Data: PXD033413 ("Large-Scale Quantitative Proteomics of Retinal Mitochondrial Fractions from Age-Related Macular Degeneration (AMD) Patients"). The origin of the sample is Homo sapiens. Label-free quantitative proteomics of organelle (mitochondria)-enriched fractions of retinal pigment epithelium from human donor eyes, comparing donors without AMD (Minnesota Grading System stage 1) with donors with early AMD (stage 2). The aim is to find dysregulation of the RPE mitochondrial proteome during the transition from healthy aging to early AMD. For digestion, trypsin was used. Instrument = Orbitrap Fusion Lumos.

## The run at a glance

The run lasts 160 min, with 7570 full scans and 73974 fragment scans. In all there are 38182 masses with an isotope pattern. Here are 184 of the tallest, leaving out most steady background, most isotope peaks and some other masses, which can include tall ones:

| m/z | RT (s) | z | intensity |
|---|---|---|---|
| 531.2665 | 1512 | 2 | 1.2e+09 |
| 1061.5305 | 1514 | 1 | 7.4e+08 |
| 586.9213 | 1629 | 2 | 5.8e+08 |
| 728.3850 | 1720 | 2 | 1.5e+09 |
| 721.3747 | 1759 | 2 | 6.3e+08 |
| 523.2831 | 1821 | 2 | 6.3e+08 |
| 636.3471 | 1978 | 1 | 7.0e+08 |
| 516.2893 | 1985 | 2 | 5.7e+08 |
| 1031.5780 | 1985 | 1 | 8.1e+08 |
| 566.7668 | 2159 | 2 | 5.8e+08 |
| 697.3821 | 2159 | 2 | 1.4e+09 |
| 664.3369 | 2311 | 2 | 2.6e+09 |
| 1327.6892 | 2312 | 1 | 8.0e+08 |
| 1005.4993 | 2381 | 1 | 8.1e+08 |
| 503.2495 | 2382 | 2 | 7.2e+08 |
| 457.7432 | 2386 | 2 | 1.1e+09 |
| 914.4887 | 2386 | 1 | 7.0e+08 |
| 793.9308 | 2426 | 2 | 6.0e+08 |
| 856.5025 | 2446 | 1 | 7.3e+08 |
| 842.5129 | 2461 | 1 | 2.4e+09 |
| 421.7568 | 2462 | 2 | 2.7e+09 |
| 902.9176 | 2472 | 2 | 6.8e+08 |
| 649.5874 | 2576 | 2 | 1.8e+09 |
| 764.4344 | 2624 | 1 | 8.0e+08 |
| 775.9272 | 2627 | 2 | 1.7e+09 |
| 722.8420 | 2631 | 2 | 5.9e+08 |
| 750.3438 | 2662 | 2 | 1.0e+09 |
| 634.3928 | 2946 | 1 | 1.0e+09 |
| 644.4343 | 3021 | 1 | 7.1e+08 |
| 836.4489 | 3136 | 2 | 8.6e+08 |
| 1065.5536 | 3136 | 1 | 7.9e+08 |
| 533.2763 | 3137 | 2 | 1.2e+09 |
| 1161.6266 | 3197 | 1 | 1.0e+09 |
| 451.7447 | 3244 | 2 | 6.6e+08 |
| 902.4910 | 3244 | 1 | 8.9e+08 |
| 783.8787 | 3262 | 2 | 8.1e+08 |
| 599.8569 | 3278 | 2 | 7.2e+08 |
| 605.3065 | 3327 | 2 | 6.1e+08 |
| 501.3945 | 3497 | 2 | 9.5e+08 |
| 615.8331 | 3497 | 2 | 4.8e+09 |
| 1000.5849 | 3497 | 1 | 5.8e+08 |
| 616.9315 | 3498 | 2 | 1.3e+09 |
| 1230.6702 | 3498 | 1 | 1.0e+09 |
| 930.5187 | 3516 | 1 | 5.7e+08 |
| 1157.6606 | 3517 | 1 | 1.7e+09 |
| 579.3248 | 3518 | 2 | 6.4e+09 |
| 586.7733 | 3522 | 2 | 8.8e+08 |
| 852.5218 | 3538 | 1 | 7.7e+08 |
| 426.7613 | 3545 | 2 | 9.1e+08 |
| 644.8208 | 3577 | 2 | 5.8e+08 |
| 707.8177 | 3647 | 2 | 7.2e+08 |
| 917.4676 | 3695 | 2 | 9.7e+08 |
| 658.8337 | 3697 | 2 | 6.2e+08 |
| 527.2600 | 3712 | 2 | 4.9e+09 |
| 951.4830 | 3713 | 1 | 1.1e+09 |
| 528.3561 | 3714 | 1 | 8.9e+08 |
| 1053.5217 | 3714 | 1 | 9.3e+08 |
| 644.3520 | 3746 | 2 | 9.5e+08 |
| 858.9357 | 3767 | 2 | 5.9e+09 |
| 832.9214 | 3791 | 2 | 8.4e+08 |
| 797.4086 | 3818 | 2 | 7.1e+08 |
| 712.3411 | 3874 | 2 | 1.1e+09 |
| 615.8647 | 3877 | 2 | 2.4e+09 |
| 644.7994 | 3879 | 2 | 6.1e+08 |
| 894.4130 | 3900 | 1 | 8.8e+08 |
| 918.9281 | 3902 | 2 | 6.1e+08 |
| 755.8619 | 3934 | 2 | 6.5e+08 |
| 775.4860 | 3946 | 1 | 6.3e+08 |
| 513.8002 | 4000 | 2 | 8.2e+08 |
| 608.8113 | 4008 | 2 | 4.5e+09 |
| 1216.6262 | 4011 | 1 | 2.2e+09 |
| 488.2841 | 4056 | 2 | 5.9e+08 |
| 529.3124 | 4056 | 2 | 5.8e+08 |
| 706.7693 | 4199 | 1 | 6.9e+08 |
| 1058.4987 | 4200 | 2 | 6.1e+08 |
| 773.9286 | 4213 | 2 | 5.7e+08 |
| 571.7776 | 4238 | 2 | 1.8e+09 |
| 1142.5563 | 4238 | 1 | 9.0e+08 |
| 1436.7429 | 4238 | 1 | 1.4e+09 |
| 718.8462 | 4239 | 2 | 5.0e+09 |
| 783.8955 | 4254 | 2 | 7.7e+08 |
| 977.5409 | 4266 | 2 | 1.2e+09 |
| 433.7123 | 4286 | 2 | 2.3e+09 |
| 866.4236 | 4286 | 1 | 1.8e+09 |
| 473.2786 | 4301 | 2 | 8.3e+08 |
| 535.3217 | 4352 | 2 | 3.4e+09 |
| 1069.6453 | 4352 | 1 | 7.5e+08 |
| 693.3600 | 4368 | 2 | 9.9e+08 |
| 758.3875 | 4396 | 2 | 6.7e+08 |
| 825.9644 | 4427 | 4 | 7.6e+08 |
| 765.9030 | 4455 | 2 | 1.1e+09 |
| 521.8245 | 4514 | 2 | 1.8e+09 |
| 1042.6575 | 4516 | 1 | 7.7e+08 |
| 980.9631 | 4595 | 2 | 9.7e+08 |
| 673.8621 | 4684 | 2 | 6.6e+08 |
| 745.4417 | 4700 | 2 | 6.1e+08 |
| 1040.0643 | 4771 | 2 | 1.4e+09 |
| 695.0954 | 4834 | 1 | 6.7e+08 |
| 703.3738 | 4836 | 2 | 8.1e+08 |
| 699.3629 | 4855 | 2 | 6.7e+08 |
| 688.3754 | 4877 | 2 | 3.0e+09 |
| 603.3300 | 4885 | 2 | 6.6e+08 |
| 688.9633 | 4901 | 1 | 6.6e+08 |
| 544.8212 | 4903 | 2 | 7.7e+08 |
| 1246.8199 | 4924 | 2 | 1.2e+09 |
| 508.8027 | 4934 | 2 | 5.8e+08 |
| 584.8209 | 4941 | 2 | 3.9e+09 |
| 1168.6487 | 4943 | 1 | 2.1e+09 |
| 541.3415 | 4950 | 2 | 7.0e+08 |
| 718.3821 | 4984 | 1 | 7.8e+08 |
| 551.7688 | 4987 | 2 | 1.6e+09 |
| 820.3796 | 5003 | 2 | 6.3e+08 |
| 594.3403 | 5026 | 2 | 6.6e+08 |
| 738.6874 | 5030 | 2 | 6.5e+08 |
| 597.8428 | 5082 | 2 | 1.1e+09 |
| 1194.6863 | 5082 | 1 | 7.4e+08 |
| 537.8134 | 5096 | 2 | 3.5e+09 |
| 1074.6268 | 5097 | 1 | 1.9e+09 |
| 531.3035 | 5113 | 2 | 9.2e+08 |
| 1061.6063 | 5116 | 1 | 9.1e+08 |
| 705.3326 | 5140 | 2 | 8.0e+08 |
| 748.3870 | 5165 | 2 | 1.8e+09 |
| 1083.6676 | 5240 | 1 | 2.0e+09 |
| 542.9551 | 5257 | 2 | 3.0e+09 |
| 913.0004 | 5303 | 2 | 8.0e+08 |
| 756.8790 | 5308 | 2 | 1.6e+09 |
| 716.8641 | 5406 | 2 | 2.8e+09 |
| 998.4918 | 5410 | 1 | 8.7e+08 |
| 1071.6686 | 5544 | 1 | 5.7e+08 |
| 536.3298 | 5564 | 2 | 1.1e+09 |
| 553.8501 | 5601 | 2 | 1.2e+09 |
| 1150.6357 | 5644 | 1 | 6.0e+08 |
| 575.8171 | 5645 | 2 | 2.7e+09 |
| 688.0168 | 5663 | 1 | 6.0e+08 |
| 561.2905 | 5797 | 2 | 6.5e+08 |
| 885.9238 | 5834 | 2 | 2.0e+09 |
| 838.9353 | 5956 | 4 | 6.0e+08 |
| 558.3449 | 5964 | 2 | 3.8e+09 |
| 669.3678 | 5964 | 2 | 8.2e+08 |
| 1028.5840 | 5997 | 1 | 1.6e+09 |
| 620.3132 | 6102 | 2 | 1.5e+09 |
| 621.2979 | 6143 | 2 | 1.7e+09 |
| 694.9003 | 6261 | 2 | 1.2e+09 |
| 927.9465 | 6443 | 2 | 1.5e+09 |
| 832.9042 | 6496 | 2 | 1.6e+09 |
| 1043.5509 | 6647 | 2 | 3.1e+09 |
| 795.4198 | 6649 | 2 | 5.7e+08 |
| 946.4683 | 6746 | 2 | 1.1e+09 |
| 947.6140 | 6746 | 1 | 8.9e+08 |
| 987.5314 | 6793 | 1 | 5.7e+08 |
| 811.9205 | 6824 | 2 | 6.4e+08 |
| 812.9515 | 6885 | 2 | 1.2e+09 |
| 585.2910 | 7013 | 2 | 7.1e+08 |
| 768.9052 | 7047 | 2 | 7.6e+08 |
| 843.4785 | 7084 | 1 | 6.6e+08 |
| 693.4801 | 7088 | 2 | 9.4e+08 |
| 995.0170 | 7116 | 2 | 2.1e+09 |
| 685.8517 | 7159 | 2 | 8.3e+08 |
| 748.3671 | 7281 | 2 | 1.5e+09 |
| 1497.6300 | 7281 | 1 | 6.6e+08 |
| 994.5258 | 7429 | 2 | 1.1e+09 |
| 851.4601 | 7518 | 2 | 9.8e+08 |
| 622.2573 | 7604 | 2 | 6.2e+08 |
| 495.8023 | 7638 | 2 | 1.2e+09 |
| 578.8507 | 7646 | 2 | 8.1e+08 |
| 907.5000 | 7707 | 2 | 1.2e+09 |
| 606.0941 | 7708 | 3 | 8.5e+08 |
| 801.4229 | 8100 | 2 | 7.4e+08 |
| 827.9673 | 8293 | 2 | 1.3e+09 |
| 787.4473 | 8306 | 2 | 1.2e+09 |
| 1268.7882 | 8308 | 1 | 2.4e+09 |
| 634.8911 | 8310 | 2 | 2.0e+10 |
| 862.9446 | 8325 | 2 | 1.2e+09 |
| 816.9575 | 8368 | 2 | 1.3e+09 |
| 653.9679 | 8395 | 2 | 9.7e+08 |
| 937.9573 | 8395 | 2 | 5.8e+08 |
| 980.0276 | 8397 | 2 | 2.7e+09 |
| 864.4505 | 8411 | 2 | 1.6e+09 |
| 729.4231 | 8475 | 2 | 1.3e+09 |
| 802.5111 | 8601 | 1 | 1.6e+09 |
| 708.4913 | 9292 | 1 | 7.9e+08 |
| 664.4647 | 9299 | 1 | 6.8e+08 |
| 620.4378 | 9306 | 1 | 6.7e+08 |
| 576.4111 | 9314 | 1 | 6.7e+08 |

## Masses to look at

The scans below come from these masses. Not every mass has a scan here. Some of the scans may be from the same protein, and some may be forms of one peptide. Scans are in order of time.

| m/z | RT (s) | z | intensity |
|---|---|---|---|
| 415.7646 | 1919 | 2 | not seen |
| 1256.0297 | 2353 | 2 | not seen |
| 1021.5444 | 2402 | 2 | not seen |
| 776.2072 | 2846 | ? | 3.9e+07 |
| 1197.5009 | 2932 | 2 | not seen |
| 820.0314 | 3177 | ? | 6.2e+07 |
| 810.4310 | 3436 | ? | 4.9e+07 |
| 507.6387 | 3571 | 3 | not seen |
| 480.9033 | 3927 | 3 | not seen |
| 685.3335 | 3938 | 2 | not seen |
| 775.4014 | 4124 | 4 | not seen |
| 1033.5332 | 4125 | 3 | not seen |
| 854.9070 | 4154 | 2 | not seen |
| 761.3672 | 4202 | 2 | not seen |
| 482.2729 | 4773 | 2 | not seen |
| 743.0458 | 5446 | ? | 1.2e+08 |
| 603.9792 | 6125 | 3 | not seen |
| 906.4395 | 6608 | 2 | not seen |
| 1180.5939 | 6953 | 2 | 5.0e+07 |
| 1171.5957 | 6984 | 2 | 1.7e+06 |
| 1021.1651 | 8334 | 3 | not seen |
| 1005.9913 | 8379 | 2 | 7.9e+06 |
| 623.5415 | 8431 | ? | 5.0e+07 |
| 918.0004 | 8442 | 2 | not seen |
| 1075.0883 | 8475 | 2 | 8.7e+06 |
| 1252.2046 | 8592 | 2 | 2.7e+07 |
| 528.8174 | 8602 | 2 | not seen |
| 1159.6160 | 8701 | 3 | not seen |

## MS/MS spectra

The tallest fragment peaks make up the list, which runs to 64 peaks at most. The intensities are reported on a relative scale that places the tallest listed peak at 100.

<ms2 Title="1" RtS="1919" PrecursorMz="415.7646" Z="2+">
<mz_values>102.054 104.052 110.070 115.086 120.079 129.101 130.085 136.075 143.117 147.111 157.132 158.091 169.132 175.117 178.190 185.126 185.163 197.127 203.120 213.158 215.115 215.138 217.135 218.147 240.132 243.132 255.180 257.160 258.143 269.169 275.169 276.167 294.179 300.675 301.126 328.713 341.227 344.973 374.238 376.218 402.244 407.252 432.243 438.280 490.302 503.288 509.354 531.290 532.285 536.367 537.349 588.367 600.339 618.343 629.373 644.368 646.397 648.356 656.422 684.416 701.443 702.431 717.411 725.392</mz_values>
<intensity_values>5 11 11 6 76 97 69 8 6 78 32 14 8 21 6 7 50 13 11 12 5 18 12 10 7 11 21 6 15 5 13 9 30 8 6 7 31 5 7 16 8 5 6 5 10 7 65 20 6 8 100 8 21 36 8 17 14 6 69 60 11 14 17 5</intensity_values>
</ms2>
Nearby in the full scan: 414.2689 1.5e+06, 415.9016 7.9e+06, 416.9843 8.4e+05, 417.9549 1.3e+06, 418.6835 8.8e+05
Top candidate: ALRPVFK
Chance of being right: 99%
From: Guanine nucleotide-binding protein subunit beta-5 (GNB5, O14775)
Fragment matches: 537.349 (b5), 129.101 (y1-H2O), 147.111 (y1), 120.079 (imm(F)), 130.085 (y1-NH3), 656.422 (a6), 509.354 (a5), 684.416 (b6), 157.132 (a2), 341.227 (b3), 294.179 (y2), 376.218 (y3-NH3), 646.397 (y5), 197.127 (internal PV), 490.302 (y4), 276.167 (y2-H2O), 629.373 (y5-NH3), 169.132 (internal PV-CO), 185.126 (b2), 438.280 (b4), 407.252 (p-NH3²⁺)

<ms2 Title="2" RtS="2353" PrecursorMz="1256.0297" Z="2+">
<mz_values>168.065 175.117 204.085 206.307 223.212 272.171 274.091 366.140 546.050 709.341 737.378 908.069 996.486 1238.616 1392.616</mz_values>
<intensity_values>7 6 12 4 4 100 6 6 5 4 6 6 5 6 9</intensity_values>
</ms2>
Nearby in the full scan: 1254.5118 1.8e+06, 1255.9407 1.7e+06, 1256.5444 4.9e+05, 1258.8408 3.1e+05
Top candidate: RVSVC(cam)AETYNPDEEEEDTDPR
Chance of being right: 60%
Lower-ranked matches: anything else (40%)
From: cAMP-dependent protein kinase type II-alpha regulatory subunit (PRKAR2A, P13861), if the peptide is right
Fragment matches: 272.171 (y2), 1392.616 (b12), 175.117 (y1)

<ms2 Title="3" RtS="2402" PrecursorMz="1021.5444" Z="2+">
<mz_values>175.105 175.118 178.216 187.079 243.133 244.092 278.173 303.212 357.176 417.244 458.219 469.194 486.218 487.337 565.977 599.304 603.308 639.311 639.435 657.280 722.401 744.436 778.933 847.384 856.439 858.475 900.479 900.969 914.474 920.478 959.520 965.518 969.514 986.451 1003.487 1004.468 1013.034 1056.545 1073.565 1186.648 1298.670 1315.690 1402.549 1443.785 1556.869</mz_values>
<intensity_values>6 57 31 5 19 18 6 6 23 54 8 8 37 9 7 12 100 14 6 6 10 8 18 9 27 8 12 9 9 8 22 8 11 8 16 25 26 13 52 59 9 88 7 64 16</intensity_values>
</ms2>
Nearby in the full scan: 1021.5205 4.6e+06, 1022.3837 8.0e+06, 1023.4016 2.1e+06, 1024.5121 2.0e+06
Top candidate: IENELKEINTNQEALKR
Chance of being right: 99%
From: V-type proton ATPase 116 kDa subunit a 1 (ATP6V0A1, Q93050)
Fragment matches: 1315.690 (y11), 1443.785 (y12), 1186.648 (y10), 175.118 (y1), 1073.565 (y9), 486.218 (b4), 856.439 (b7), 1013.034 (p-NH3²⁺), 357.176 (b3), 959.520 (y8), 243.133 (b2), 244.092 (internal EN), 778.933 (y13²⁺), 1556.869 (y13), 1056.545 (y9-NH3), 599.304 (b5), 900.479 (y15²⁺), 969.514 (b8), 722.401 (y12²⁺), 487.337 (y4), 858.475 (y7), 744.436 (y6), 458.219 (a4), 469.194 (b4-NH3), 303.212 (y2)

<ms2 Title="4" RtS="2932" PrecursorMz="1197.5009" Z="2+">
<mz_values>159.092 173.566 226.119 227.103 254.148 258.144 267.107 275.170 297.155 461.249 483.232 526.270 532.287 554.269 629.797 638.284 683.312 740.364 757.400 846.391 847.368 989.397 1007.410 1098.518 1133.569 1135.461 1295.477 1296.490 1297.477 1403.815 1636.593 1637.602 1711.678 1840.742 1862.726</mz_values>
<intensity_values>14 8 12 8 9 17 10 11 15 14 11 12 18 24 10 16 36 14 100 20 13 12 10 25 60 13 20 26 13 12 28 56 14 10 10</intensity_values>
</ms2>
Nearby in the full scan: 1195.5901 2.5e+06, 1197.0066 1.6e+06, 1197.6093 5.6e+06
Top candidate: GPVYHEYC(cam)EC(cam)PEDPQAWQK via the M+1 peak
Chance of being right: 90%
From: Protein O-glucosyltransferase 3 (POGLUT3, Q7Z4H8)
Fragment matches: 757.400 (y6), 1637.602 (b13 iso1), 683.312 (b6), 1636.593 (b13), 1296.490 (b10 iso1), 1098.518 (y9), 554.269 (b5), 1295.477 (b10), 532.287 (y4), 258.144 (y2-NH3), 297.155 (internal PQA), 159.092 (imm(W)), 740.364 (y6-NH3), 461.249 (y3), 1135.461 (b9), 226.119 (internal PQ), 275.170 (y2), 483.232 (internal PQAW), 267.107 (internal HE), 254.148 (b3), 227.103 (internal PE)

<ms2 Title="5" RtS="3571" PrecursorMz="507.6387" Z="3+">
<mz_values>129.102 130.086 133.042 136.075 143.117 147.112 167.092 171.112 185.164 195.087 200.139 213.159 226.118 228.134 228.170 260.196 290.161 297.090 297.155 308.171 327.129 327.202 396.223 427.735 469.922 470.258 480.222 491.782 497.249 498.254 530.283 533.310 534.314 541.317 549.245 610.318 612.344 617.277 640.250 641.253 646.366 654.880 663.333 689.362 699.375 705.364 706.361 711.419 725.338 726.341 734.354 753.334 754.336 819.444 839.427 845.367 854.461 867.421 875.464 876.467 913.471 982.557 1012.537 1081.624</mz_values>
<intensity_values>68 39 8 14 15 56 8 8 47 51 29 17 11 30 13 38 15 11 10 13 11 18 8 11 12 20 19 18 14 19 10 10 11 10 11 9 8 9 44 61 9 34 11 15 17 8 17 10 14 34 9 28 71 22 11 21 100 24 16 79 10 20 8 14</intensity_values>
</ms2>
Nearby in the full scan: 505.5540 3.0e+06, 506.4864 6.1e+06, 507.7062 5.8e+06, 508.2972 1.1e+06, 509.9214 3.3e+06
Top candidate: VLNIVKPNIAHFR
Chance of being right: 99%
From: Phosphatidate cytidylyltransferase, mitochondrial (TAMM41, Q96BW9)
Fragment matches: 854.461 (y7), 185.164 (a2), 654.880 (y11²⁺), 982.557 (y8), 491.782 (y8²⁺), 327.202 (b3), 213.159 (b2), 1081.624 (y9), 427.735 (y7²⁺), 541.317 (y9²⁺), 711.419 (y12²⁺), 530.283 (y4), 646.366 (y11-NH3²⁺), 396.223 (internal PNIA)
Further peaks fit a co-eluting peptide: IPQAVVDVSSHLQK [z=3] - 147.112 (y1), 612.344 (y5), 699.375 (y6), 913.471 (y8), 1012.537 (y9)

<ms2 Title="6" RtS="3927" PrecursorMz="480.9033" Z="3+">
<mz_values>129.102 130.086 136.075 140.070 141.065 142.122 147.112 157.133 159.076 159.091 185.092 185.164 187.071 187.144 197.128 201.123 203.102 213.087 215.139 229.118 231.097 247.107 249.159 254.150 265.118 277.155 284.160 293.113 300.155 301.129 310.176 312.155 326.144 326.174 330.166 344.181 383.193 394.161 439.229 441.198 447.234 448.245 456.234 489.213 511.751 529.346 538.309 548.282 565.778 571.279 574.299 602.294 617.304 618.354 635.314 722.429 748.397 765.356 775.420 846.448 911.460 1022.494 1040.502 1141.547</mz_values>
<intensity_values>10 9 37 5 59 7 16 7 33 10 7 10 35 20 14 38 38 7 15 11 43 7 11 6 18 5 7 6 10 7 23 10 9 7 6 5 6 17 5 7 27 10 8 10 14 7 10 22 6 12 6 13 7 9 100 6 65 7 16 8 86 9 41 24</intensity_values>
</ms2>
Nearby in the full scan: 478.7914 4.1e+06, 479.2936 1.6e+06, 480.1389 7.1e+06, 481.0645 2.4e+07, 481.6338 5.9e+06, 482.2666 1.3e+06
Top candidate: ADLTEYLSTHYK
Chance of being right: 99%
From: Cytochrome b-c1 complex subunit 1, mitochondrial (UQCRC1, P31930)
Fragment matches: 635.314 (y5), 911.460 (y7), 748.397 (y6), 231.097 (internal TE), 1040.502 (y8), 201.123 (internal LS), 203.102 (internal TE-CO), 136.075 (imm(Y)), 187.071 (b2), 159.076 (a2), 447.234 (y3), 1141.547 (y9), 310.176 (y2), 548.282 (y4), 187.144 (internal LT-CO), 265.118 (internal EY-CO), 394.161 (internal TEY), 147.112 (y1), 215.139 (internal LT), 197.128 (internal LT-H2O), 511.751 (y8-H2O²⁺), 571.279 (y9²⁺), 229.118 (internal DL), 249.159 (internal YL-CO), 312.155 (internal DLT-H2O), 300.155 (b3), 129.102 (y1-H2O), 130.086 (y1-NH3), 326.144 (internal STH), 1022.494 (y8-H2O), 456.234 (y7²⁺), 301.129 (internal HY), 213.087 (internal TE-H2O), 617.304 (y5-H2O), 330.166 (internal DLT), 293.113 (internal EY), 383.193 (b4-H2O), 439.229 (internal LSTH), 344.181 (internal LTE), 277.155 (internal YL)

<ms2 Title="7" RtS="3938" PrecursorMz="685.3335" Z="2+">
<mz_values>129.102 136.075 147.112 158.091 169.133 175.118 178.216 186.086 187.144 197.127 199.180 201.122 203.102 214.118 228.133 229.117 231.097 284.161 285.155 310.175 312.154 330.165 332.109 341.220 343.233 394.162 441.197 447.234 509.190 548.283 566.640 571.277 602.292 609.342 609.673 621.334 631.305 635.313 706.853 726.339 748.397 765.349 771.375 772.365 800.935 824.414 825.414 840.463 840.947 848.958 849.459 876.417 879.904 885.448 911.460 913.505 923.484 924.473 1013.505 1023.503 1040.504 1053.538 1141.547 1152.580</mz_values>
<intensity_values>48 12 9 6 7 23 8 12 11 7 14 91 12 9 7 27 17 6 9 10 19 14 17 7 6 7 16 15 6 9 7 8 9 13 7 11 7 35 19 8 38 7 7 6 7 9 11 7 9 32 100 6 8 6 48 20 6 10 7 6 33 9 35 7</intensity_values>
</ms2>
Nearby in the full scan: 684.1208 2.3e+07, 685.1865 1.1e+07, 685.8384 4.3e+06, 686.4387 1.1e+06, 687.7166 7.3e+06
Compared with scan 6, the neutral mass is about 71.04 Da lighter. Recurring here: scan 6's y3, y4, y5, y6, y7, y8, y9 and y9²⁺. Shifted by that mass: scan 6's b3 to 229.117 (b2 here).
Top candidate: DLTEYLSTHYK
Chance of being right: 99%
From: Cytochrome b-c1 complex subunit 1, mitochondrial (UQCRC1, P31930)
Fragment matches: 201.122 (a2), 911.460 (y7), 129.102 (y1-H2O), 748.397 (y6), 635.313 (y5), 1141.547 (y9), 1040.504 (y8), 229.117 (b2), 312.154 (b3-H2O), 231.097 (internal TE), 441.197 (b4-H2O), 447.234 (y3), 330.165 (b3), 203.102 (internal TE-CO), 136.075 (imm(Y)), 310.175 (y2), 548.283 (y4), 147.112 (y1), 571.277 (y9²⁺), 394.162 (internal TEY)

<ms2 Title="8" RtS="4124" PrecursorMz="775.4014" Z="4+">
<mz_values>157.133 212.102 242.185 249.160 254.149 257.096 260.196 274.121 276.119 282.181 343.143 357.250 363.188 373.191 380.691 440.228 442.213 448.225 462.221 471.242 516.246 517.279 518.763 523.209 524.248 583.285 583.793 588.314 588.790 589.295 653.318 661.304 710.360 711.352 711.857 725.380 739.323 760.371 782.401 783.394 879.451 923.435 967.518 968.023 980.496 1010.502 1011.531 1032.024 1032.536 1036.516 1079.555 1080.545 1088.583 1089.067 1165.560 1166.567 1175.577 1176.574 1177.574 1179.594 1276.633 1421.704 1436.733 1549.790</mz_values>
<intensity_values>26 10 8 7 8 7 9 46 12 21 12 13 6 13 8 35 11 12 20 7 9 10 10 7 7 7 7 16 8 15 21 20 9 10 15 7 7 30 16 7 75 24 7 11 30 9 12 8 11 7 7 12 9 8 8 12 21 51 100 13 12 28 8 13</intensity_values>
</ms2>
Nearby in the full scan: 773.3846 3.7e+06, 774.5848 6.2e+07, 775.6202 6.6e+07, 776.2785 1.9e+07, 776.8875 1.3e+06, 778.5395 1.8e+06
Top candidate: ALSDHHVYLEGTLLKPNMVTPGHAC(cam)PIK
Chance of being right: 99%
From: Fructose-bisphosphate aldolase C (ALDOC, P09972)
Fragment matches: 879.451 (y8), 440.228 (y8²⁺), 980.496 (y9), 760.371 (b7), 1421.704 (y13), 157.133 (a2), 923.435 (b8), 653.318 (b12-H2O²⁺), 661.304 (b6), 462.221 (b8²⁺), 782.401 (y7), 588.314 (y5), 711.857 (y13²⁺ iso1), 357.250 (y3), 1549.790 (b14), 1166.567 (b10 iso1), 343.143 (internal PNM), 442.213 (internal PNMV), 968.023 (y18²⁺ iso1), 711.352 (y13²⁺), 517.279 (y4), 212.102 (internal PN), 518.763 (b9²⁺), 260.196 (y2), 1088.583 (y20²⁺), 1165.560 (b10), 242.185 (y2-H2O), 1436.733 (b13), 380.691 (b7²⁺), 254.149 (b3-H2O), 1079.555 (y10), 583.285 (b10²⁺), 725.380 (y6), 967.518 (y18²⁺), 1036.516 (b9), 523.209 (internal PGHAC(cam)), 524.248 (b5), 363.188 (y6²⁺)

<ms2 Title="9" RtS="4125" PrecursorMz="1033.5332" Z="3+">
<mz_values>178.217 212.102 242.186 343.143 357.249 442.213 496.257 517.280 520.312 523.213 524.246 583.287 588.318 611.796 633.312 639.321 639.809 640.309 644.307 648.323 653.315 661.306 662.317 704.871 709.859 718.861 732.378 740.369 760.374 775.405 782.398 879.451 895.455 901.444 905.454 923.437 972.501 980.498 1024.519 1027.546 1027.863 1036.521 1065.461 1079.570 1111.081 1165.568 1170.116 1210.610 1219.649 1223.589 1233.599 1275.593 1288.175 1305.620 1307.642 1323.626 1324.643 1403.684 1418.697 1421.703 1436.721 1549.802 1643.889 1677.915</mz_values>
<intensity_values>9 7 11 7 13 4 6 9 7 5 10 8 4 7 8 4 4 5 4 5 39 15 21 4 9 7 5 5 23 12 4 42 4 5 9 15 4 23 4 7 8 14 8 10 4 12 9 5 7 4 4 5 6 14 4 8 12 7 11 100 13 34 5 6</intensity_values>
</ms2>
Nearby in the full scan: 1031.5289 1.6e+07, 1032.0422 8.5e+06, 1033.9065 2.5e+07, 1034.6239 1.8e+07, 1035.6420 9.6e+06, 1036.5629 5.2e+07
Same neutral mass as scan 8, in a different charge state and at about the same time. Shared peaks include that scan's y3, y4, y5, y7, y8, y9, y10 and y13.
Top candidate: ALSDHHVYLEGTLLKPNMVTPGHAC(cam)PIK
Chance of being right: 99%
From: Fructose-bisphosphate aldolase C (ALDOC, P09972)
Fragment matches: 1421.703 (y13), 879.451 (y8), 653.315 (b12-H2O²⁺), 1549.802 (b14), 980.498 (y9), 760.374 (b7), 662.317 (b12²⁺), 661.306 (b6), 923.437 (b8), 1036.521 (b9), 1305.620 (b12-H2O), 357.249 (y3), 1436.721 (b13), 775.405 (b14²⁺), 1324.643 (y12), 1165.568 (b10), 1418.697 (b13-H2O), 242.186 (y2-H2O), 1079.570 (y10), 524.246 (b5), 517.280 (y4), 709.859 (b13-H2O²⁺), 1170.116 (y21²⁺), 1027.863 (p-NH3³⁺), 583.287 (b10²⁺), 633.312 (a6), 1323.626 (b12), 718.861 (b13²⁺), 1403.684 (y13-H2O), 1219.649 (y22²⁺), 343.143 (internal PNM), 212.102 (internal PN), 611.796 (b11²⁺), 1288.175 (y23²⁺), 1210.610 (y11), 640.309 (internal PNMVTP), 732.378 (a7), 588.318 (y5), 442.213 (internal PNMV), 782.398 (y7)

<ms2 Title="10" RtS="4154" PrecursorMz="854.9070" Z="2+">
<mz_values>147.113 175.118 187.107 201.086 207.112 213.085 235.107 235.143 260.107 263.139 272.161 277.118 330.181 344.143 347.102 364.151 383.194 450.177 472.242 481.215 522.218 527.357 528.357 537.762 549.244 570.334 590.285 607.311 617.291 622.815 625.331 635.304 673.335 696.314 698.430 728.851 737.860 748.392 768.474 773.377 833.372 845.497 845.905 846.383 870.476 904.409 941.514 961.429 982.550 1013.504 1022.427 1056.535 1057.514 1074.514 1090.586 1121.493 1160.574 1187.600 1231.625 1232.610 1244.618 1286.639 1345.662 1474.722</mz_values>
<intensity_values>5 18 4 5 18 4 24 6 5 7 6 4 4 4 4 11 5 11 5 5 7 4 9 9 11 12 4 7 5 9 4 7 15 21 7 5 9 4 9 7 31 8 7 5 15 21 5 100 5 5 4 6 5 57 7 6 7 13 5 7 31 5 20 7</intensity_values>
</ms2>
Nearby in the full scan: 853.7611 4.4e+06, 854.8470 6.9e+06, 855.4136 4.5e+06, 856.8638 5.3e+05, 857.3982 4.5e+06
Top candidate: YAETGLLGAHFVC(cam)DR
Chance of being right: 99%
From: Cytochrome b-c1 complex subunit 1, mitochondrial (UQCRC1, P31930)
Fragment matches: 961.429 (y8), 1074.514 (y9), 833.372 (y6), 1244.618 (y11), 235.107 (b2), 696.314 (y5), 904.409 (y7), 1345.662 (y12), 175.118 (y1), 207.112 (a2), 673.335 (y12²⁺), 1187.600 (y10), 549.244 (y4), 364.151 (b3), 450.177 (y3), 537.762 (y9²⁺), 622.815 (y11²⁺), 737.860 (y13²⁺), 1474.722 (y13), 635.304 (b6), 522.218 (b5), 607.311 (a6), 845.905 (p-H2O²⁺), 1160.574 (b11), 773.377 (y14²⁺), 272.161 (internal TGL), 260.107 (internal VC(cam)), 728.851 (y13-H2O²⁺), 617.291 (b6-H2O), 481.215 (y8²⁺), 1013.504 (b10), 201.086 (internal AE), 748.392 (b7)

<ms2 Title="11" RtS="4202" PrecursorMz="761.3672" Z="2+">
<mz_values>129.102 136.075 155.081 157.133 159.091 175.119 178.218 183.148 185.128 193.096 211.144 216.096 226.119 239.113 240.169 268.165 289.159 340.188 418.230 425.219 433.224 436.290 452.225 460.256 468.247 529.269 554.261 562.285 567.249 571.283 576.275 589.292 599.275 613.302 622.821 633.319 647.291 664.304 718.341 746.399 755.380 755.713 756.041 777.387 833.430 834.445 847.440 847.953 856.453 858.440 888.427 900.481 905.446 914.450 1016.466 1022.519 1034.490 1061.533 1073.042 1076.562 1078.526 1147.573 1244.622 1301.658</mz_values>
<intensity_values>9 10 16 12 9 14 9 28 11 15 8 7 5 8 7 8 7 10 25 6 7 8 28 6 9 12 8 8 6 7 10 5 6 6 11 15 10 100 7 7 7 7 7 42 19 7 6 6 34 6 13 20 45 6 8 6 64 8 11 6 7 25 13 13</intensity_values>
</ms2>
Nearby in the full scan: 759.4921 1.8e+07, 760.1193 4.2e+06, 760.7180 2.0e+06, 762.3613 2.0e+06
Top candidate: GYGPIEQLPDYNR
Chance of being right: 99%
From: Cytochrome b-c1 complex subunit 1, mitochondrial (UQCRC1, P31930)
Fragment matches: 664.304 (y5), 1034.490 (y8), 905.446 (y7), 777.387 (y6), 183.148 (internal PI-CO), 452.225 (y3), 1147.573 (y9), 155.081 (internal GP), 193.096 (a2), 175.119 (y1), 888.427 (y7-NH3), 1244.622 (y10), 1301.658 (y11), 622.821 (y10²⁺), 340.188 (internal PIE), 136.075 (imm(Y)), 468.247 (internal PIEQ), 211.144 (internal PI), 268.165 (internal GPI), 289.159 (y2), 599.275 (b6-H2O), 567.249 (y4), 858.440 (b8)

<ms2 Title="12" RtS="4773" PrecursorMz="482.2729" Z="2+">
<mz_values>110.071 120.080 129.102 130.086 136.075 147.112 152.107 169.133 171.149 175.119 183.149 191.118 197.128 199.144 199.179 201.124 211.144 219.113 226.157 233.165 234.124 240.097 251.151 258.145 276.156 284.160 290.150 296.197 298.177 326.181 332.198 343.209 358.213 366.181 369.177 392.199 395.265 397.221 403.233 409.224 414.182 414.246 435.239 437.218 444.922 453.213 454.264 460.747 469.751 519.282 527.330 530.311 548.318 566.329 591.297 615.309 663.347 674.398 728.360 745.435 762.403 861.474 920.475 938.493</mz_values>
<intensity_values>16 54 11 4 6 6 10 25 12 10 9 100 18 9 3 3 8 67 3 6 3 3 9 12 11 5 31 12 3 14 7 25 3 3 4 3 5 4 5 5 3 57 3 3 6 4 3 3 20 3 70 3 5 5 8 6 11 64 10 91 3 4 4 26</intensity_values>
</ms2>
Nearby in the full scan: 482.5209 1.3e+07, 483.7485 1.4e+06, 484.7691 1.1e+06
Top candidate: AFAFLAPAR
Chance of being right: 99%
From: Solute carrier family 23 member 2 (SLC23A2, Q9UGH3)
Fragment matches: 191.118 (a2), 745.435 (y7), 527.330 (y5), 219.113 (b2), 674.398 (y6), 414.246 (y4), 120.080 (imm(F)), 290.150 (b3), 343.209 (y3), 326.181 (y3-NH3), 175.119 (y1), 332.198 (internal AFL), 403.233 (internal AFLA), 409.224 (a4), 397.221 (y4-NH3), 437.218 (b4), 366.181 (internal FAF)

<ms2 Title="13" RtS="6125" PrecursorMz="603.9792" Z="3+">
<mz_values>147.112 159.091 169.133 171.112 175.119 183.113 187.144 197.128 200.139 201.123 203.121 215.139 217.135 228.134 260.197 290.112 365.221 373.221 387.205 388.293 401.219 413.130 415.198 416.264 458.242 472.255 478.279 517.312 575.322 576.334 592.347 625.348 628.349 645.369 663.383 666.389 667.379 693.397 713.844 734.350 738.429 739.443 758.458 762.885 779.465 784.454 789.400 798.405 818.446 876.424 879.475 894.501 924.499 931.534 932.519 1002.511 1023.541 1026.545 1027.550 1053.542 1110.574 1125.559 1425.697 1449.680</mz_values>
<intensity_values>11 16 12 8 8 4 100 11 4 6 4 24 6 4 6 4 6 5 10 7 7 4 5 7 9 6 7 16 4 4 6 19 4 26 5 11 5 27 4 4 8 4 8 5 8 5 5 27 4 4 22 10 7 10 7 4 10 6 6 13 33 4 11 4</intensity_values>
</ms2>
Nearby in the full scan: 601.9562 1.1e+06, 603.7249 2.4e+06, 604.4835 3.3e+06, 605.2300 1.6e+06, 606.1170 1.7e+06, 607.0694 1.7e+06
Top candidate: TIAVD(-h2o)FASEDIYDKIK
Chance of being right: 85%
Lower-ranked matches: anything else (15%)
From: Very-long-chain 3-oxoacyl-CoA reductase (HSD17B12, Q53GQ0)
Fragment matches: 187.144 (a2), 1110.574 (y9), 798.405 (y14²⁺), 215.139 (b2), 147.112 (y1), 1425.697 (y12), 197.128 (b2-H2O), 666.389 (y5), 1023.541 (y8), 894.501 (y7), 171.112 (internal AV), 779.465 (y6), 388.293 (y3), 260.197 (y2), 789.400 (y14-H2O²⁺), 762.885 (y13²⁺), 415.198 (internal AVD(-h2o)F)

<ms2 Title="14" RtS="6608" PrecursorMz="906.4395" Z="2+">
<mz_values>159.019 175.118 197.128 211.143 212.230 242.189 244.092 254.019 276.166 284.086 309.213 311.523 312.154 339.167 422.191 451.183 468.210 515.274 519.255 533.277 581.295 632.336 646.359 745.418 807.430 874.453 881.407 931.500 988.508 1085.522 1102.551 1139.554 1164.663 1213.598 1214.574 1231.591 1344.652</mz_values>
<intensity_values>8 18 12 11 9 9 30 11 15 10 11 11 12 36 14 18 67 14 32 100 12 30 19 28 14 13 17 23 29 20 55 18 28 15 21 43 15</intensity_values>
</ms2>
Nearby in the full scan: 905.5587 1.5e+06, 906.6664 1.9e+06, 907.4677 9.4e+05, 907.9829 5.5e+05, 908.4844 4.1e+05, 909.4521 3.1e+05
Top candidate: (pyro)-QINELENGGEILNETR
Chance of being right: 99%
From: Glutamyl-tRNA(Gln) amidotransferase subunit B, mitochondrial (GATB, O75879)
Fragment matches: 468.210 (b4), 1102.551 (y10), 1231.591 (y11), 339.167 (b3), 519.255 (y4), 244.092 (internal NE), 632.336 (y5), 988.508 (y9), 745.418 (y6), 931.500 (y8), 1214.574 (y11-NH3), 1085.522 (y10-NH3), 175.118 (y1), 451.183 (b4-NH3), 881.407 (b8), 276.166 (y2), 1213.598 (y11-H2O), 874.453 (y7), 197.128 (a2), 581.295 (b5)

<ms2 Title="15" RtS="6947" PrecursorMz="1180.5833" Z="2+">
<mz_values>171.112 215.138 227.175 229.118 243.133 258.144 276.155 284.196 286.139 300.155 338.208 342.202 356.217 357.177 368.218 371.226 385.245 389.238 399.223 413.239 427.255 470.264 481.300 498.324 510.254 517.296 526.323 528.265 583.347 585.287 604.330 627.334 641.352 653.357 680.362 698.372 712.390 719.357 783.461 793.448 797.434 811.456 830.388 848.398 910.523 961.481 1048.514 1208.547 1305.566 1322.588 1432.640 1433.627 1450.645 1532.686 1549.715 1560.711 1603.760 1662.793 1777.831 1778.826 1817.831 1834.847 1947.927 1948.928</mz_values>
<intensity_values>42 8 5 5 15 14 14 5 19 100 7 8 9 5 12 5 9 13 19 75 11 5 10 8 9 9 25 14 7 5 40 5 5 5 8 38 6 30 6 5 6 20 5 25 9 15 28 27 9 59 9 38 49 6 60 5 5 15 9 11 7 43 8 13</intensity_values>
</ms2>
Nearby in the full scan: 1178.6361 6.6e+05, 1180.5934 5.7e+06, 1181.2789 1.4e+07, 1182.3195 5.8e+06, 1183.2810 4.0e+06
Top candidate: AVELLGDIVQNC(cam)SLEDSQIEK
Chance of being right: 99%
From: Cytochrome b-c1 complex subunit 1, mitochondrial (UQCRC1, P31930)
Fragment matches: 300.155 (b3), 413.239 (b4), 1549.715 (y13), 1322.588 (y11), 1450.645 (y12), 1834.847 (y16), 171.112 (b2), 604.330 (y5), 698.372 (b7), 1433.627 (y12-NH3), 719.357 (y6), 1048.514 (y9), 1208.547 (y10), 848.398 (y7), 526.323 (b5), 811.456 (b8), 286.139 (internal LGD), 399.223 (internal LLGD), 961.481 (y8), 1662.793 (y14), 243.133 (internal EL), 258.144 (y2-H2O), 276.155 (y2), 389.238 (y3), 1948.928 (y17 iso1), 1778.826 (y15 iso1), 1432.640 (y12-H2O), 517.296 (y4), 385.245 (a4), 1305.566 (y11-NH3), 356.217 (internal ELL), 1777.831 (y15), 910.523 (b9), 1947.927 (y17), 215.138 (internal EL-CO), 342.202 (internal VEL), 680.362 (b7-H2O), 583.347 (b6), 338.208 (internal ELL-H2O), 1817.831 (y16-NH3), 783.461 (a8), 1532.686 (y13-NH3), 830.388 (y7-H2O), 227.175 (internal LL), 793.448 (b8-H2O), 229.118 (internal VE), 371.226 (y3-H2O), 284.196 (internal LLG)

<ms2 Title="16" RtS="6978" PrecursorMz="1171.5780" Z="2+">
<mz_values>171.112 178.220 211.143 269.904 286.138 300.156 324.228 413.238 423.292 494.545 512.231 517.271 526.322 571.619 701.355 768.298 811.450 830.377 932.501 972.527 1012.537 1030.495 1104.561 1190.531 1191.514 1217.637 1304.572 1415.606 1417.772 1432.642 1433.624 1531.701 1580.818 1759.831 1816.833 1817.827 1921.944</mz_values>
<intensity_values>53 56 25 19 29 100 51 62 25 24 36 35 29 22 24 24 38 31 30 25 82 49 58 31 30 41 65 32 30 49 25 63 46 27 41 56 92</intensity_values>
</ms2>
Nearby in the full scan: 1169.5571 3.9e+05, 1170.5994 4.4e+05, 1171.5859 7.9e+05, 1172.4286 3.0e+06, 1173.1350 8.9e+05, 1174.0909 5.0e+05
Against scan 15, this peptide measures about 18.01 Da lighter. Recurring here: scan 15's b2, b3, b4, b5 and b8. Moved by the same mass: scan 15's y6 to 701.355, y7 to 830.377, y9 to 1030.495, y10 to 1190.531, y11 to 1304.572.
Top candidate: AVELLGDIVQNC(cam)SLED(-h2o)SQIEK
Chance of being right: 60%
Lower-ranked matches: AVELLGDIVQNC(cam)SLEDS(-h2o)QIEK (15%); AVELLGDIVQNC(cam)SLEDSQIE(-h2o)K (10%); anything else (15%)
From: Cytochrome b-c1 complex subunit 1, mitochondrial (UQCRC1, P31930)
Fragment matches for the leading candidate: 300.156 (b3), 1304.572 (y11), 1531.701 (y13), 413.238 (b4), 1817.827 (y16 iso1), 171.112 (b2), 1030.495 (y9), 1432.642 (y12), 1816.833 (y16), 811.450 (b8), 1415.606 (y12-NH3), 1190.531 (y10), 830.377 (y7), 526.322 (b5), 286.138 (internal LGD), 1759.831 (y15), 701.355 (y6)

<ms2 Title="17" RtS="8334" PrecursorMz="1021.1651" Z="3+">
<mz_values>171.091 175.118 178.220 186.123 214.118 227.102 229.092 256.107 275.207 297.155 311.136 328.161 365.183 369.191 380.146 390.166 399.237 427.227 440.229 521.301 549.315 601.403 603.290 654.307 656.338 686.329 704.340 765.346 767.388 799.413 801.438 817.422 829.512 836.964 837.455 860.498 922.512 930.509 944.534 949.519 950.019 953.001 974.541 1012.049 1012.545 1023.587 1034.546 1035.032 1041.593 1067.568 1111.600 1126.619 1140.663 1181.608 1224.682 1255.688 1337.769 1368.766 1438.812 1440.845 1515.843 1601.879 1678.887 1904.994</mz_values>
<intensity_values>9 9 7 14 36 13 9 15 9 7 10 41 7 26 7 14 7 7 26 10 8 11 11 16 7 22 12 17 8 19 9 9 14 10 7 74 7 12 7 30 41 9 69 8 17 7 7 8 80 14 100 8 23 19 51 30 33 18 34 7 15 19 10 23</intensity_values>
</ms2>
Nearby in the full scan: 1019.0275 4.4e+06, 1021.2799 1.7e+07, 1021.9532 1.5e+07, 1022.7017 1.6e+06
Top candidate: VNNVGMSYEYPEYFLDVPDLDNVIKK
Chance of being right: 99%
From: Very-long-chain 3-oxoacyl-CoA reductase (HSD17B12, Q53GQ0)
Fragment matches: 1041.593 (y9), 328.161 (b3), 214.118 (b2), 1255.688 (y11), 1140.663 (y10), 1904.994 (y16), 1368.766 (y12), 765.346 (internal PEYFLD), 654.307 (internal PDLDNV), 1515.843 (y13), 390.166 (internal EYP), 829.512 (y7), 186.123 (a2), 601.403 (y5), 311.136 (b3-NH3), 1678.887 (y14), 521.301 (y9²⁺), 953.001 (y16²⁺), 275.207 (y2), 944.534 (y8), 1034.546 (y17²⁺), 427.227 (b4), 380.146 (internal SYE), 399.237 (a4), 1023.587 (y9-H2O)

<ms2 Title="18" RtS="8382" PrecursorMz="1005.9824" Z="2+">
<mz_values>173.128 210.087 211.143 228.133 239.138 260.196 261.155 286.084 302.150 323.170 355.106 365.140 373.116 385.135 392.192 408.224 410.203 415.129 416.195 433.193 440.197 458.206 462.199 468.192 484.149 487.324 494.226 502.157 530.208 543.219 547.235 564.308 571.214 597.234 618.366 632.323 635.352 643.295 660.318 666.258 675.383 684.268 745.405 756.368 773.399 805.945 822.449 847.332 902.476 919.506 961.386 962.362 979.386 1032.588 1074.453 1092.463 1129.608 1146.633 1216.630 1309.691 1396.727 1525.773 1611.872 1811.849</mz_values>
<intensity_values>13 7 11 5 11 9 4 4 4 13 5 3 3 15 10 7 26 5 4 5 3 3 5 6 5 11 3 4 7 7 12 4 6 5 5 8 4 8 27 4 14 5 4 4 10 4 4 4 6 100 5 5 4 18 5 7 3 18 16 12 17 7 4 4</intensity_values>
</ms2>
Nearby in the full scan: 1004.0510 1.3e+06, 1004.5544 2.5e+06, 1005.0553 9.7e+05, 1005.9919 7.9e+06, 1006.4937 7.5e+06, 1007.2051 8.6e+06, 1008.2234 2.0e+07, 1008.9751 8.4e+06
Top candidate: SLD(-h2o)GMESYNLPFGMNIIK
Chance of being right: 60%
Lower-ranked matches: S(-h2o)LDGMESYNLPFGMNIIK (25%); anything else (15%)
From: Solute carrier family 23 member 2 (SLC23A2, Q9UGH3)
Fragment matches for the leading candidate: 919.506 (y8), 660.318 (internal PFGMNI), 1032.588 (y9), 1146.633 (y10), 1396.727 (y12), 675.383 (y6), 173.128 (a2), 547.235 (internal PFGMN), 1309.691 (y11), 487.324 (y4), 211.143 (internal LP), 260.196 (y2), 1525.773 (y13), 1092.463 (b10), 902.476 (y8-NH3), 468.192 (b5-H2O), 597.234 (b6-H2O), 962.362 (b9-NH3), 433.193 (internal PFGM), 415.129 (internal D(-h2o)GME), 1074.453 (b10-H2O), 618.366 (y5), 228.133 (internal NL), 684.268 (b7-H2O), 286.084 (internal D(-h2o)GM), 847.332 (b8-H2O), 822.449 (y7), 979.386 (b9), 416.195 (internal GMNI), 302.150 (internal PFG), 1129.608 (y10-NH3)

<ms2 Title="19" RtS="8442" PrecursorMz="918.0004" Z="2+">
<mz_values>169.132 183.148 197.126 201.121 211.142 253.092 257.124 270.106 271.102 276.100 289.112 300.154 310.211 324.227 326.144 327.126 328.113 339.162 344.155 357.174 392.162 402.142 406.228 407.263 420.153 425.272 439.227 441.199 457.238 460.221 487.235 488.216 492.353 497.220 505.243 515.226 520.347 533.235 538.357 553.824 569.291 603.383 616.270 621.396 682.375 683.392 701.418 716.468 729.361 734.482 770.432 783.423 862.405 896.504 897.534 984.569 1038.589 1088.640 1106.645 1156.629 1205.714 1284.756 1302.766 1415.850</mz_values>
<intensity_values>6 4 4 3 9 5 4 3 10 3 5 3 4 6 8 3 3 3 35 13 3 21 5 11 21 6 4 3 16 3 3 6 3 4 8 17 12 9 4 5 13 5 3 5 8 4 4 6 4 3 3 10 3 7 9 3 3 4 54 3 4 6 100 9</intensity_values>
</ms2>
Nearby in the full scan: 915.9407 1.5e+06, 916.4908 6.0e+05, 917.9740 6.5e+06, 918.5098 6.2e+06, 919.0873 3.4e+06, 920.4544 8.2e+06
Top candidate: SGSGMLPVPLLTIYSATK
Chance of being right: 99%
From: Very-long-chain 3-oxoacyl-CoA reductase (HSD17B12, Q53GQ0)
Fragment matches: 1302.766 (y12), 1106.645 (y10), 420.153 (b5), 402.142 (b5-H2O), 515.226 (b6-H2O), 569.291 (y5), 520.347 (internal PVPLL), 407.263 (internal LPVP), 271.102 (b4-H2O), 783.423 (y7), 1415.850 (y13), 211.142 (internal LP), 533.235 (b6), 505.243 (a6), 682.375 (y6), 896.504 (y8), 324.227 (internal PLL), 425.272 (internal PLLT), 169.132 (internal PV-CO), 1284.756 (y12-H2O), 406.228 (y4), 621.396 (internal PVPLLT), 289.112 (b4), 553.824 (y10²⁺), 1205.714 (y11), 1088.640 (y10-H2O), 729.361 (b8), 197.126 (internal PV), 538.357 (internal PLLTI), 183.148 (internal LP-CO), 701.418 (internal PLLTIY), 310.211 (internal LPV), 276.100 (internal SGM), 392.162 (a5)

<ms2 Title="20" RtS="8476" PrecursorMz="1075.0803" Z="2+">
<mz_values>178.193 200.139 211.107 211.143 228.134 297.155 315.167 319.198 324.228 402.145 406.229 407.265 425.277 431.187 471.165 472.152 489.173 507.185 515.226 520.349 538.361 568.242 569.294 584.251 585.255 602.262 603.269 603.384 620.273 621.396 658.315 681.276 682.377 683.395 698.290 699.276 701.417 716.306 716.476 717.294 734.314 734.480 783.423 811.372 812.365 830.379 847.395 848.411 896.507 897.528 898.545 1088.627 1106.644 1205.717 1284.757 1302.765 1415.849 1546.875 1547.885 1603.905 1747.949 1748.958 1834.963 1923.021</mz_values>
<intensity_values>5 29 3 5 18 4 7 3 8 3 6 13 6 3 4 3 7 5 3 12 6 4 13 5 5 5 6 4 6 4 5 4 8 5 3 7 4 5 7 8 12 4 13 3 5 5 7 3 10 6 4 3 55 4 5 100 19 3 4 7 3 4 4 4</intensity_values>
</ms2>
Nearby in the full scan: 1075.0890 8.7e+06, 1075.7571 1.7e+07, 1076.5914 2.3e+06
Against scan 19, this peptide measures about 314.16 Da heavier. Shared peaks include scan 19's y5, y6, y7, y8, y10, y11, y12 and y13. Moved by the same mass: scan 19's b4 to 603.269 (b7 here), b5 to 734.314 (b8 here), b6 to 847.395 (b9 here).
Top candidate: NISSGSGMLPVPLLTIYSATK
Chance of being right: 99%
From: Very-long-chain 3-oxoacyl-CoA reductase (HSD17B12, Q53GQ0)
Fragment matches: 1302.765 (y12), 1106.644 (y10), 200.139 (a2), 1415.849 (y13), 228.134 (b2), 569.294 (y5), 407.265 (internal LPVP), 783.423 (y7), 520.349 (internal PVPLL), 734.314 (b8), 896.507 (y8), 682.377 (y6), 717.294 (b8-NH3), 324.228 (internal PLL), 1603.905 (y15), 847.395 (b9), 315.167 (b3), 406.229 (y4), 538.361 (internal PLLTI), 425.277 (internal PLLT), 603.269 (b7), 716.306 (b8-H2O), 1284.757 (y12-H2O), 585.255 (b7-H2O), 211.143 (internal LP), 830.379 (b9-NH3), 1748.958 (y17 iso1), 621.396 (internal PVPLLT), 1547.885 (y14 iso1), 1205.717 (y11), 297.155 (b3-H2O), 211.107 (b2-NH3), 1546.875 (y14), 1088.627 (y10-H2O), 319.198 (y3), 1747.949 (y17)

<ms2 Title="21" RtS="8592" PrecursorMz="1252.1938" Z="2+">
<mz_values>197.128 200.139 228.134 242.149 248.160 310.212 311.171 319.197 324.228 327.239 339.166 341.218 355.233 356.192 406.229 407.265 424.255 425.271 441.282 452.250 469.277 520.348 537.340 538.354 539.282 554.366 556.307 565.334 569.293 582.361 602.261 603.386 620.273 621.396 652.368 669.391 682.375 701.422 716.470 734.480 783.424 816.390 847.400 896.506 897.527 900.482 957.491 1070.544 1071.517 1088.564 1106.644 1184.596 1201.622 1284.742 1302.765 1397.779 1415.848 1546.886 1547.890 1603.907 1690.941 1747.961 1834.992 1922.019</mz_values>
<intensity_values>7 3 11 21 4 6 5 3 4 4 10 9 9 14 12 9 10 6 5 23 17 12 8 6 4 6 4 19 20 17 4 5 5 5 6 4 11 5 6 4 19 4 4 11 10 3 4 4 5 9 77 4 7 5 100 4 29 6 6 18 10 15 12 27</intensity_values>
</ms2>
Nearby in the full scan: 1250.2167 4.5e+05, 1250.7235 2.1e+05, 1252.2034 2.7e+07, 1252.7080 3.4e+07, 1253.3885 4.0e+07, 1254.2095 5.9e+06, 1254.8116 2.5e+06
Relative to scan 20, this peptide measures about 354.23 Da heavier. Recurring here: scan 20's y7, y8, y10, y12, y13, y14, y15 and y17. Shifted by that mass: that scan's b2 to 582.361 (b6 here), b3 to 669.391 (b7 here), b7 to 957.491 (b11 here), b9 to 1201.622 (b13 here).
Top candidate: GAILNISSGSGMLPVPLLTIYSATK
Chance of being right: 99%
From: Very-long-chain 3-oxoacyl-CoA reductase (HSD17B12, Q53GQ0)
Fragment matches: 1302.765 (y12), 1106.644 (y10), 1415.848 (y13), 1922.019 (y19), 452.250 (b5-NH3), 242.149 (b3), 569.293 (y5), 565.334 (b6-NH3), 783.424 (y7), 1603.907 (y15), 469.277 (b5), 582.361 (b6), 1747.961 (y17), 1834.992 (y18), 406.229 (y4), 520.348 (internal PVPLL), 682.375 (y6), 228.134 (internal LN), 896.506 (y8), 1690.941 (y16), 355.233 (b4), 407.265 (internal LPVP), 341.218 (internal ILN), 197.128 (internal PV), 1201.622 (b13), 1547.890 (y14 iso1), 310.212 (internal LPV), 1546.886 (y14), 554.366 (a6), 652.368 (b7-NH3), 701.422 (internal PLLTIY), 441.282 (a5), 1071.517 (b12-NH3), 621.396 (internal PVPLLT), 1284.742 (y12-H2O), 669.391 (b7), 324.228 (internal PLL), 1184.596 (b13-NH3), 248.160 (y2), 327.239 (a4), 957.491 (b11), 200.139 (internal LN-CO), 900.482 (b10), 319.197 (y3)

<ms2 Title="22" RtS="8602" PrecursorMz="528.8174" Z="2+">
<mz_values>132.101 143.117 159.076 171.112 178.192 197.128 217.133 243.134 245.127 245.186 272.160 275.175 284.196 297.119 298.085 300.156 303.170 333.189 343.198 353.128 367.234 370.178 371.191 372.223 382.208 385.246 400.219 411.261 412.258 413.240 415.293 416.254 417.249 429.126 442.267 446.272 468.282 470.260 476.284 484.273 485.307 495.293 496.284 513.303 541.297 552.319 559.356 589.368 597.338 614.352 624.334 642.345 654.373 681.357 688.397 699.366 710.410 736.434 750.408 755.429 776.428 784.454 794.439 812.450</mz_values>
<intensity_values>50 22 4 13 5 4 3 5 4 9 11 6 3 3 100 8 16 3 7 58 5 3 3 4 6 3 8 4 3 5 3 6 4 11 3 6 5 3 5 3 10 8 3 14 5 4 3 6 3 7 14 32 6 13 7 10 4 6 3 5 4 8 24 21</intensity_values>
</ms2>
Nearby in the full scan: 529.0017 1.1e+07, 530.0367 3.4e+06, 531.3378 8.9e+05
Top candidate: TGLAGLEIGIL
Chance of being right: 99%
From: Very-long-chain 3-oxoacyl-CoA reductase (HSD17B12, Q53GQ0)
Fragment matches: 132.101 (y1), 642.345 (b7), 794.439 (b9-H2O), 812.450 (b9), 513.303 (b6), 624.334 (b7-H2O), 272.160 (b3), 485.307 (a6), 245.186 (y2), 784.454 (a9), 495.293 (b6-H2O), 300.156 (internal GLE), 400.219 (b5), 614.352 (a7), 343.198 (b4), 382.208 (b5-H2O), 413.240 (internal GLEI), 755.429 (b8), 372.223 (a5), 159.076 (b2), 284.196 (y3-H2O), 371.191 (internal AGLE), 415.293 (y4)

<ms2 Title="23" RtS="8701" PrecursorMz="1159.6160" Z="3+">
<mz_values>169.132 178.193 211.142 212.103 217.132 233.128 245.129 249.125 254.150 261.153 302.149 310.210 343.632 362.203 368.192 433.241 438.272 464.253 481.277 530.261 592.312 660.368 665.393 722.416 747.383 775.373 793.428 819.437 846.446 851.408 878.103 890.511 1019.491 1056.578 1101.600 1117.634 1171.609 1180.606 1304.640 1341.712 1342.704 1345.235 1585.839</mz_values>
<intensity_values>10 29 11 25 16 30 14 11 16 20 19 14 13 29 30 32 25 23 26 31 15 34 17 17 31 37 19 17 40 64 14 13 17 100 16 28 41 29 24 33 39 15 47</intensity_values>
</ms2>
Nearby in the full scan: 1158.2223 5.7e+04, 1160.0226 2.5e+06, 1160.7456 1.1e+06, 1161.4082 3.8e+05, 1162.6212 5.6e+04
Top candidate: GNPVLQLNPALPGVFGGPYPFGIDPIWNIATNK
Chance of being right: 90%
From: V-type proton ATPase 116 kDa subunit a 1 (ATP6V0A1, Q93050)
Fragment matches: 1056.578 (y9), 1585.839 (y14), 1171.609 (y10), 846.446 (y7), 1342.704 (y12 iso1), 660.368 (y6), 1341.712 (y12), 433.241 (y4), 530.261 (internal PFGID), 368.192 (b4), 1180.606 (y22²⁺), 362.203 (y3), 1117.634 (b11), 481.277 (b5), 438.272 (internal PVLQ), 212.103 (internal NP), 464.253 (b5-NH3), 261.153 (y2), 793.428 (y14²⁺), 302.149 (internal PFG), 722.416 (b7), 819.437 (b8-NH3), 665.393 (internal PVLQLN), 217.132 (internal PF-CO), 254.150 (internal PGV), 592.312 (b6-NH3), 310.210 (internal PVL), 245.129 (internal PF), 211.142 (internal LP)

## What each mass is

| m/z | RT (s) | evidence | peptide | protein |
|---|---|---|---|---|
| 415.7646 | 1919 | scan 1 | ALRPVFK | GNB5 |
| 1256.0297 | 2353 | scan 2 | RVSVC(cam)AETYNPDEEEEDTDPR (uncertain) | PRKAR2A, if the peptide is right |
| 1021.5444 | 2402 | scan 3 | IENELKEINTNQEALKR | ATP6V0A1 |
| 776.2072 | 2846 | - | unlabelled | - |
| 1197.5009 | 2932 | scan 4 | GPVYHEYC(cam)EC(cam)PEDPQAWQK via the M+1 peak | POGLUT3 |
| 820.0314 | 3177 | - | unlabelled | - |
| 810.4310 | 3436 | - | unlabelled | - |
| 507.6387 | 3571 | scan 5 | VLNIVKPNIAHFR | TAMM41 |
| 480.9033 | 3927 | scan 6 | ADLTEYLSTHYK | UQCRC1 |
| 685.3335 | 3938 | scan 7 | DLTEYLSTHYK | UQCRC1 |
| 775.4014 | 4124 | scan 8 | ALSDHHVYLEGTLLKPNMVTPGHAC(cam)PIK | ALDOC |
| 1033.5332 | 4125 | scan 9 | ALSDHHVYLEGTLLKPNMVTPGHAC(cam)PIK | ALDOC |
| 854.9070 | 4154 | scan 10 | YAETGLLGAHFVC(cam)DR | UQCRC1 |
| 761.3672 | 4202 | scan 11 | GYGPIEQLPDYNR | UQCRC1 |
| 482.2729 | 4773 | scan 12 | AFAFLAPAR | SLC23A2 |
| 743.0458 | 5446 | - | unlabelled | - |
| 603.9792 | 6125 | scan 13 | TIAVD(-h2o)FASEDIYDKIK | HSD17B12 |
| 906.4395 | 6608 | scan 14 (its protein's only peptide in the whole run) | (pyro)-QINELENGGEILNETR | GATB (rests on one peptide) |
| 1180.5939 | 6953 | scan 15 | AVELLGDIVQNC(cam)SLEDSQIEK | UQCRC1 |
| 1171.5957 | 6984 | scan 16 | AVELLGDIVQNC(cam)SLED(-h2o)SQIEK (site uncertain) | UQCRC1 |
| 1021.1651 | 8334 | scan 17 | VNNVGMSYEYPEYFLDVPDLDNVIKK | HSD17B12 |
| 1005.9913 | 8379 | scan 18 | SLD(-h2o)GMESYNLPFGMNIIK (site uncertain) | SLC23A2 |
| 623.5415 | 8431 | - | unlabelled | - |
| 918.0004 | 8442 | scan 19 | SGSGMLPVPLLTIYSATK | HSD17B12 |
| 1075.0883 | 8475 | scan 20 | NISSGSGMLPVPLLTIYSATK | HSD17B12 |
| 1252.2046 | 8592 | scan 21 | GAILNISSGSGMLPVPLLTIYSATK | HSD17B12 |
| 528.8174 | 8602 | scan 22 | TGLAGLEIGIL | HSD17B12 |
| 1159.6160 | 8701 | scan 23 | GNPVLQLNPALPGVFGGPYPFGIDPIWNIATNK | ATP6V0A1 |

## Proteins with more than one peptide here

- Scans 3 and 23: 2 peptides of V-type proton ATPase 116 kDa subunit a 1 (ATP6V0A1, Q93050). These scans cover residues 104-120 and 496-528 of its 837 residues.
- Scans 6, 7, 10, 11, 15 and 16: 5 peptides of Cytochrome b-c1 complex subunit 1, mitochondrial (UQCRC1, P31930). These scans cover residues 143-163, 214-225, 348-362 and 458-470 of its 480 residues.
- Scans 12 and 18: 2 peptides of Solute carrier family 23 member 2 (SLC23A2, Q9UGH3). These scans cover residues 169-177 and 594-611 of its 650 residues.
- Scans 13, 17, 19, 20, 21 and 22: 6 peptides of Very-long-chain 3-oxoacyl-CoA reductase (HSD17B12, Q53GQ0). These scans cover residues 104-156 and 182-206 of its 312 residues.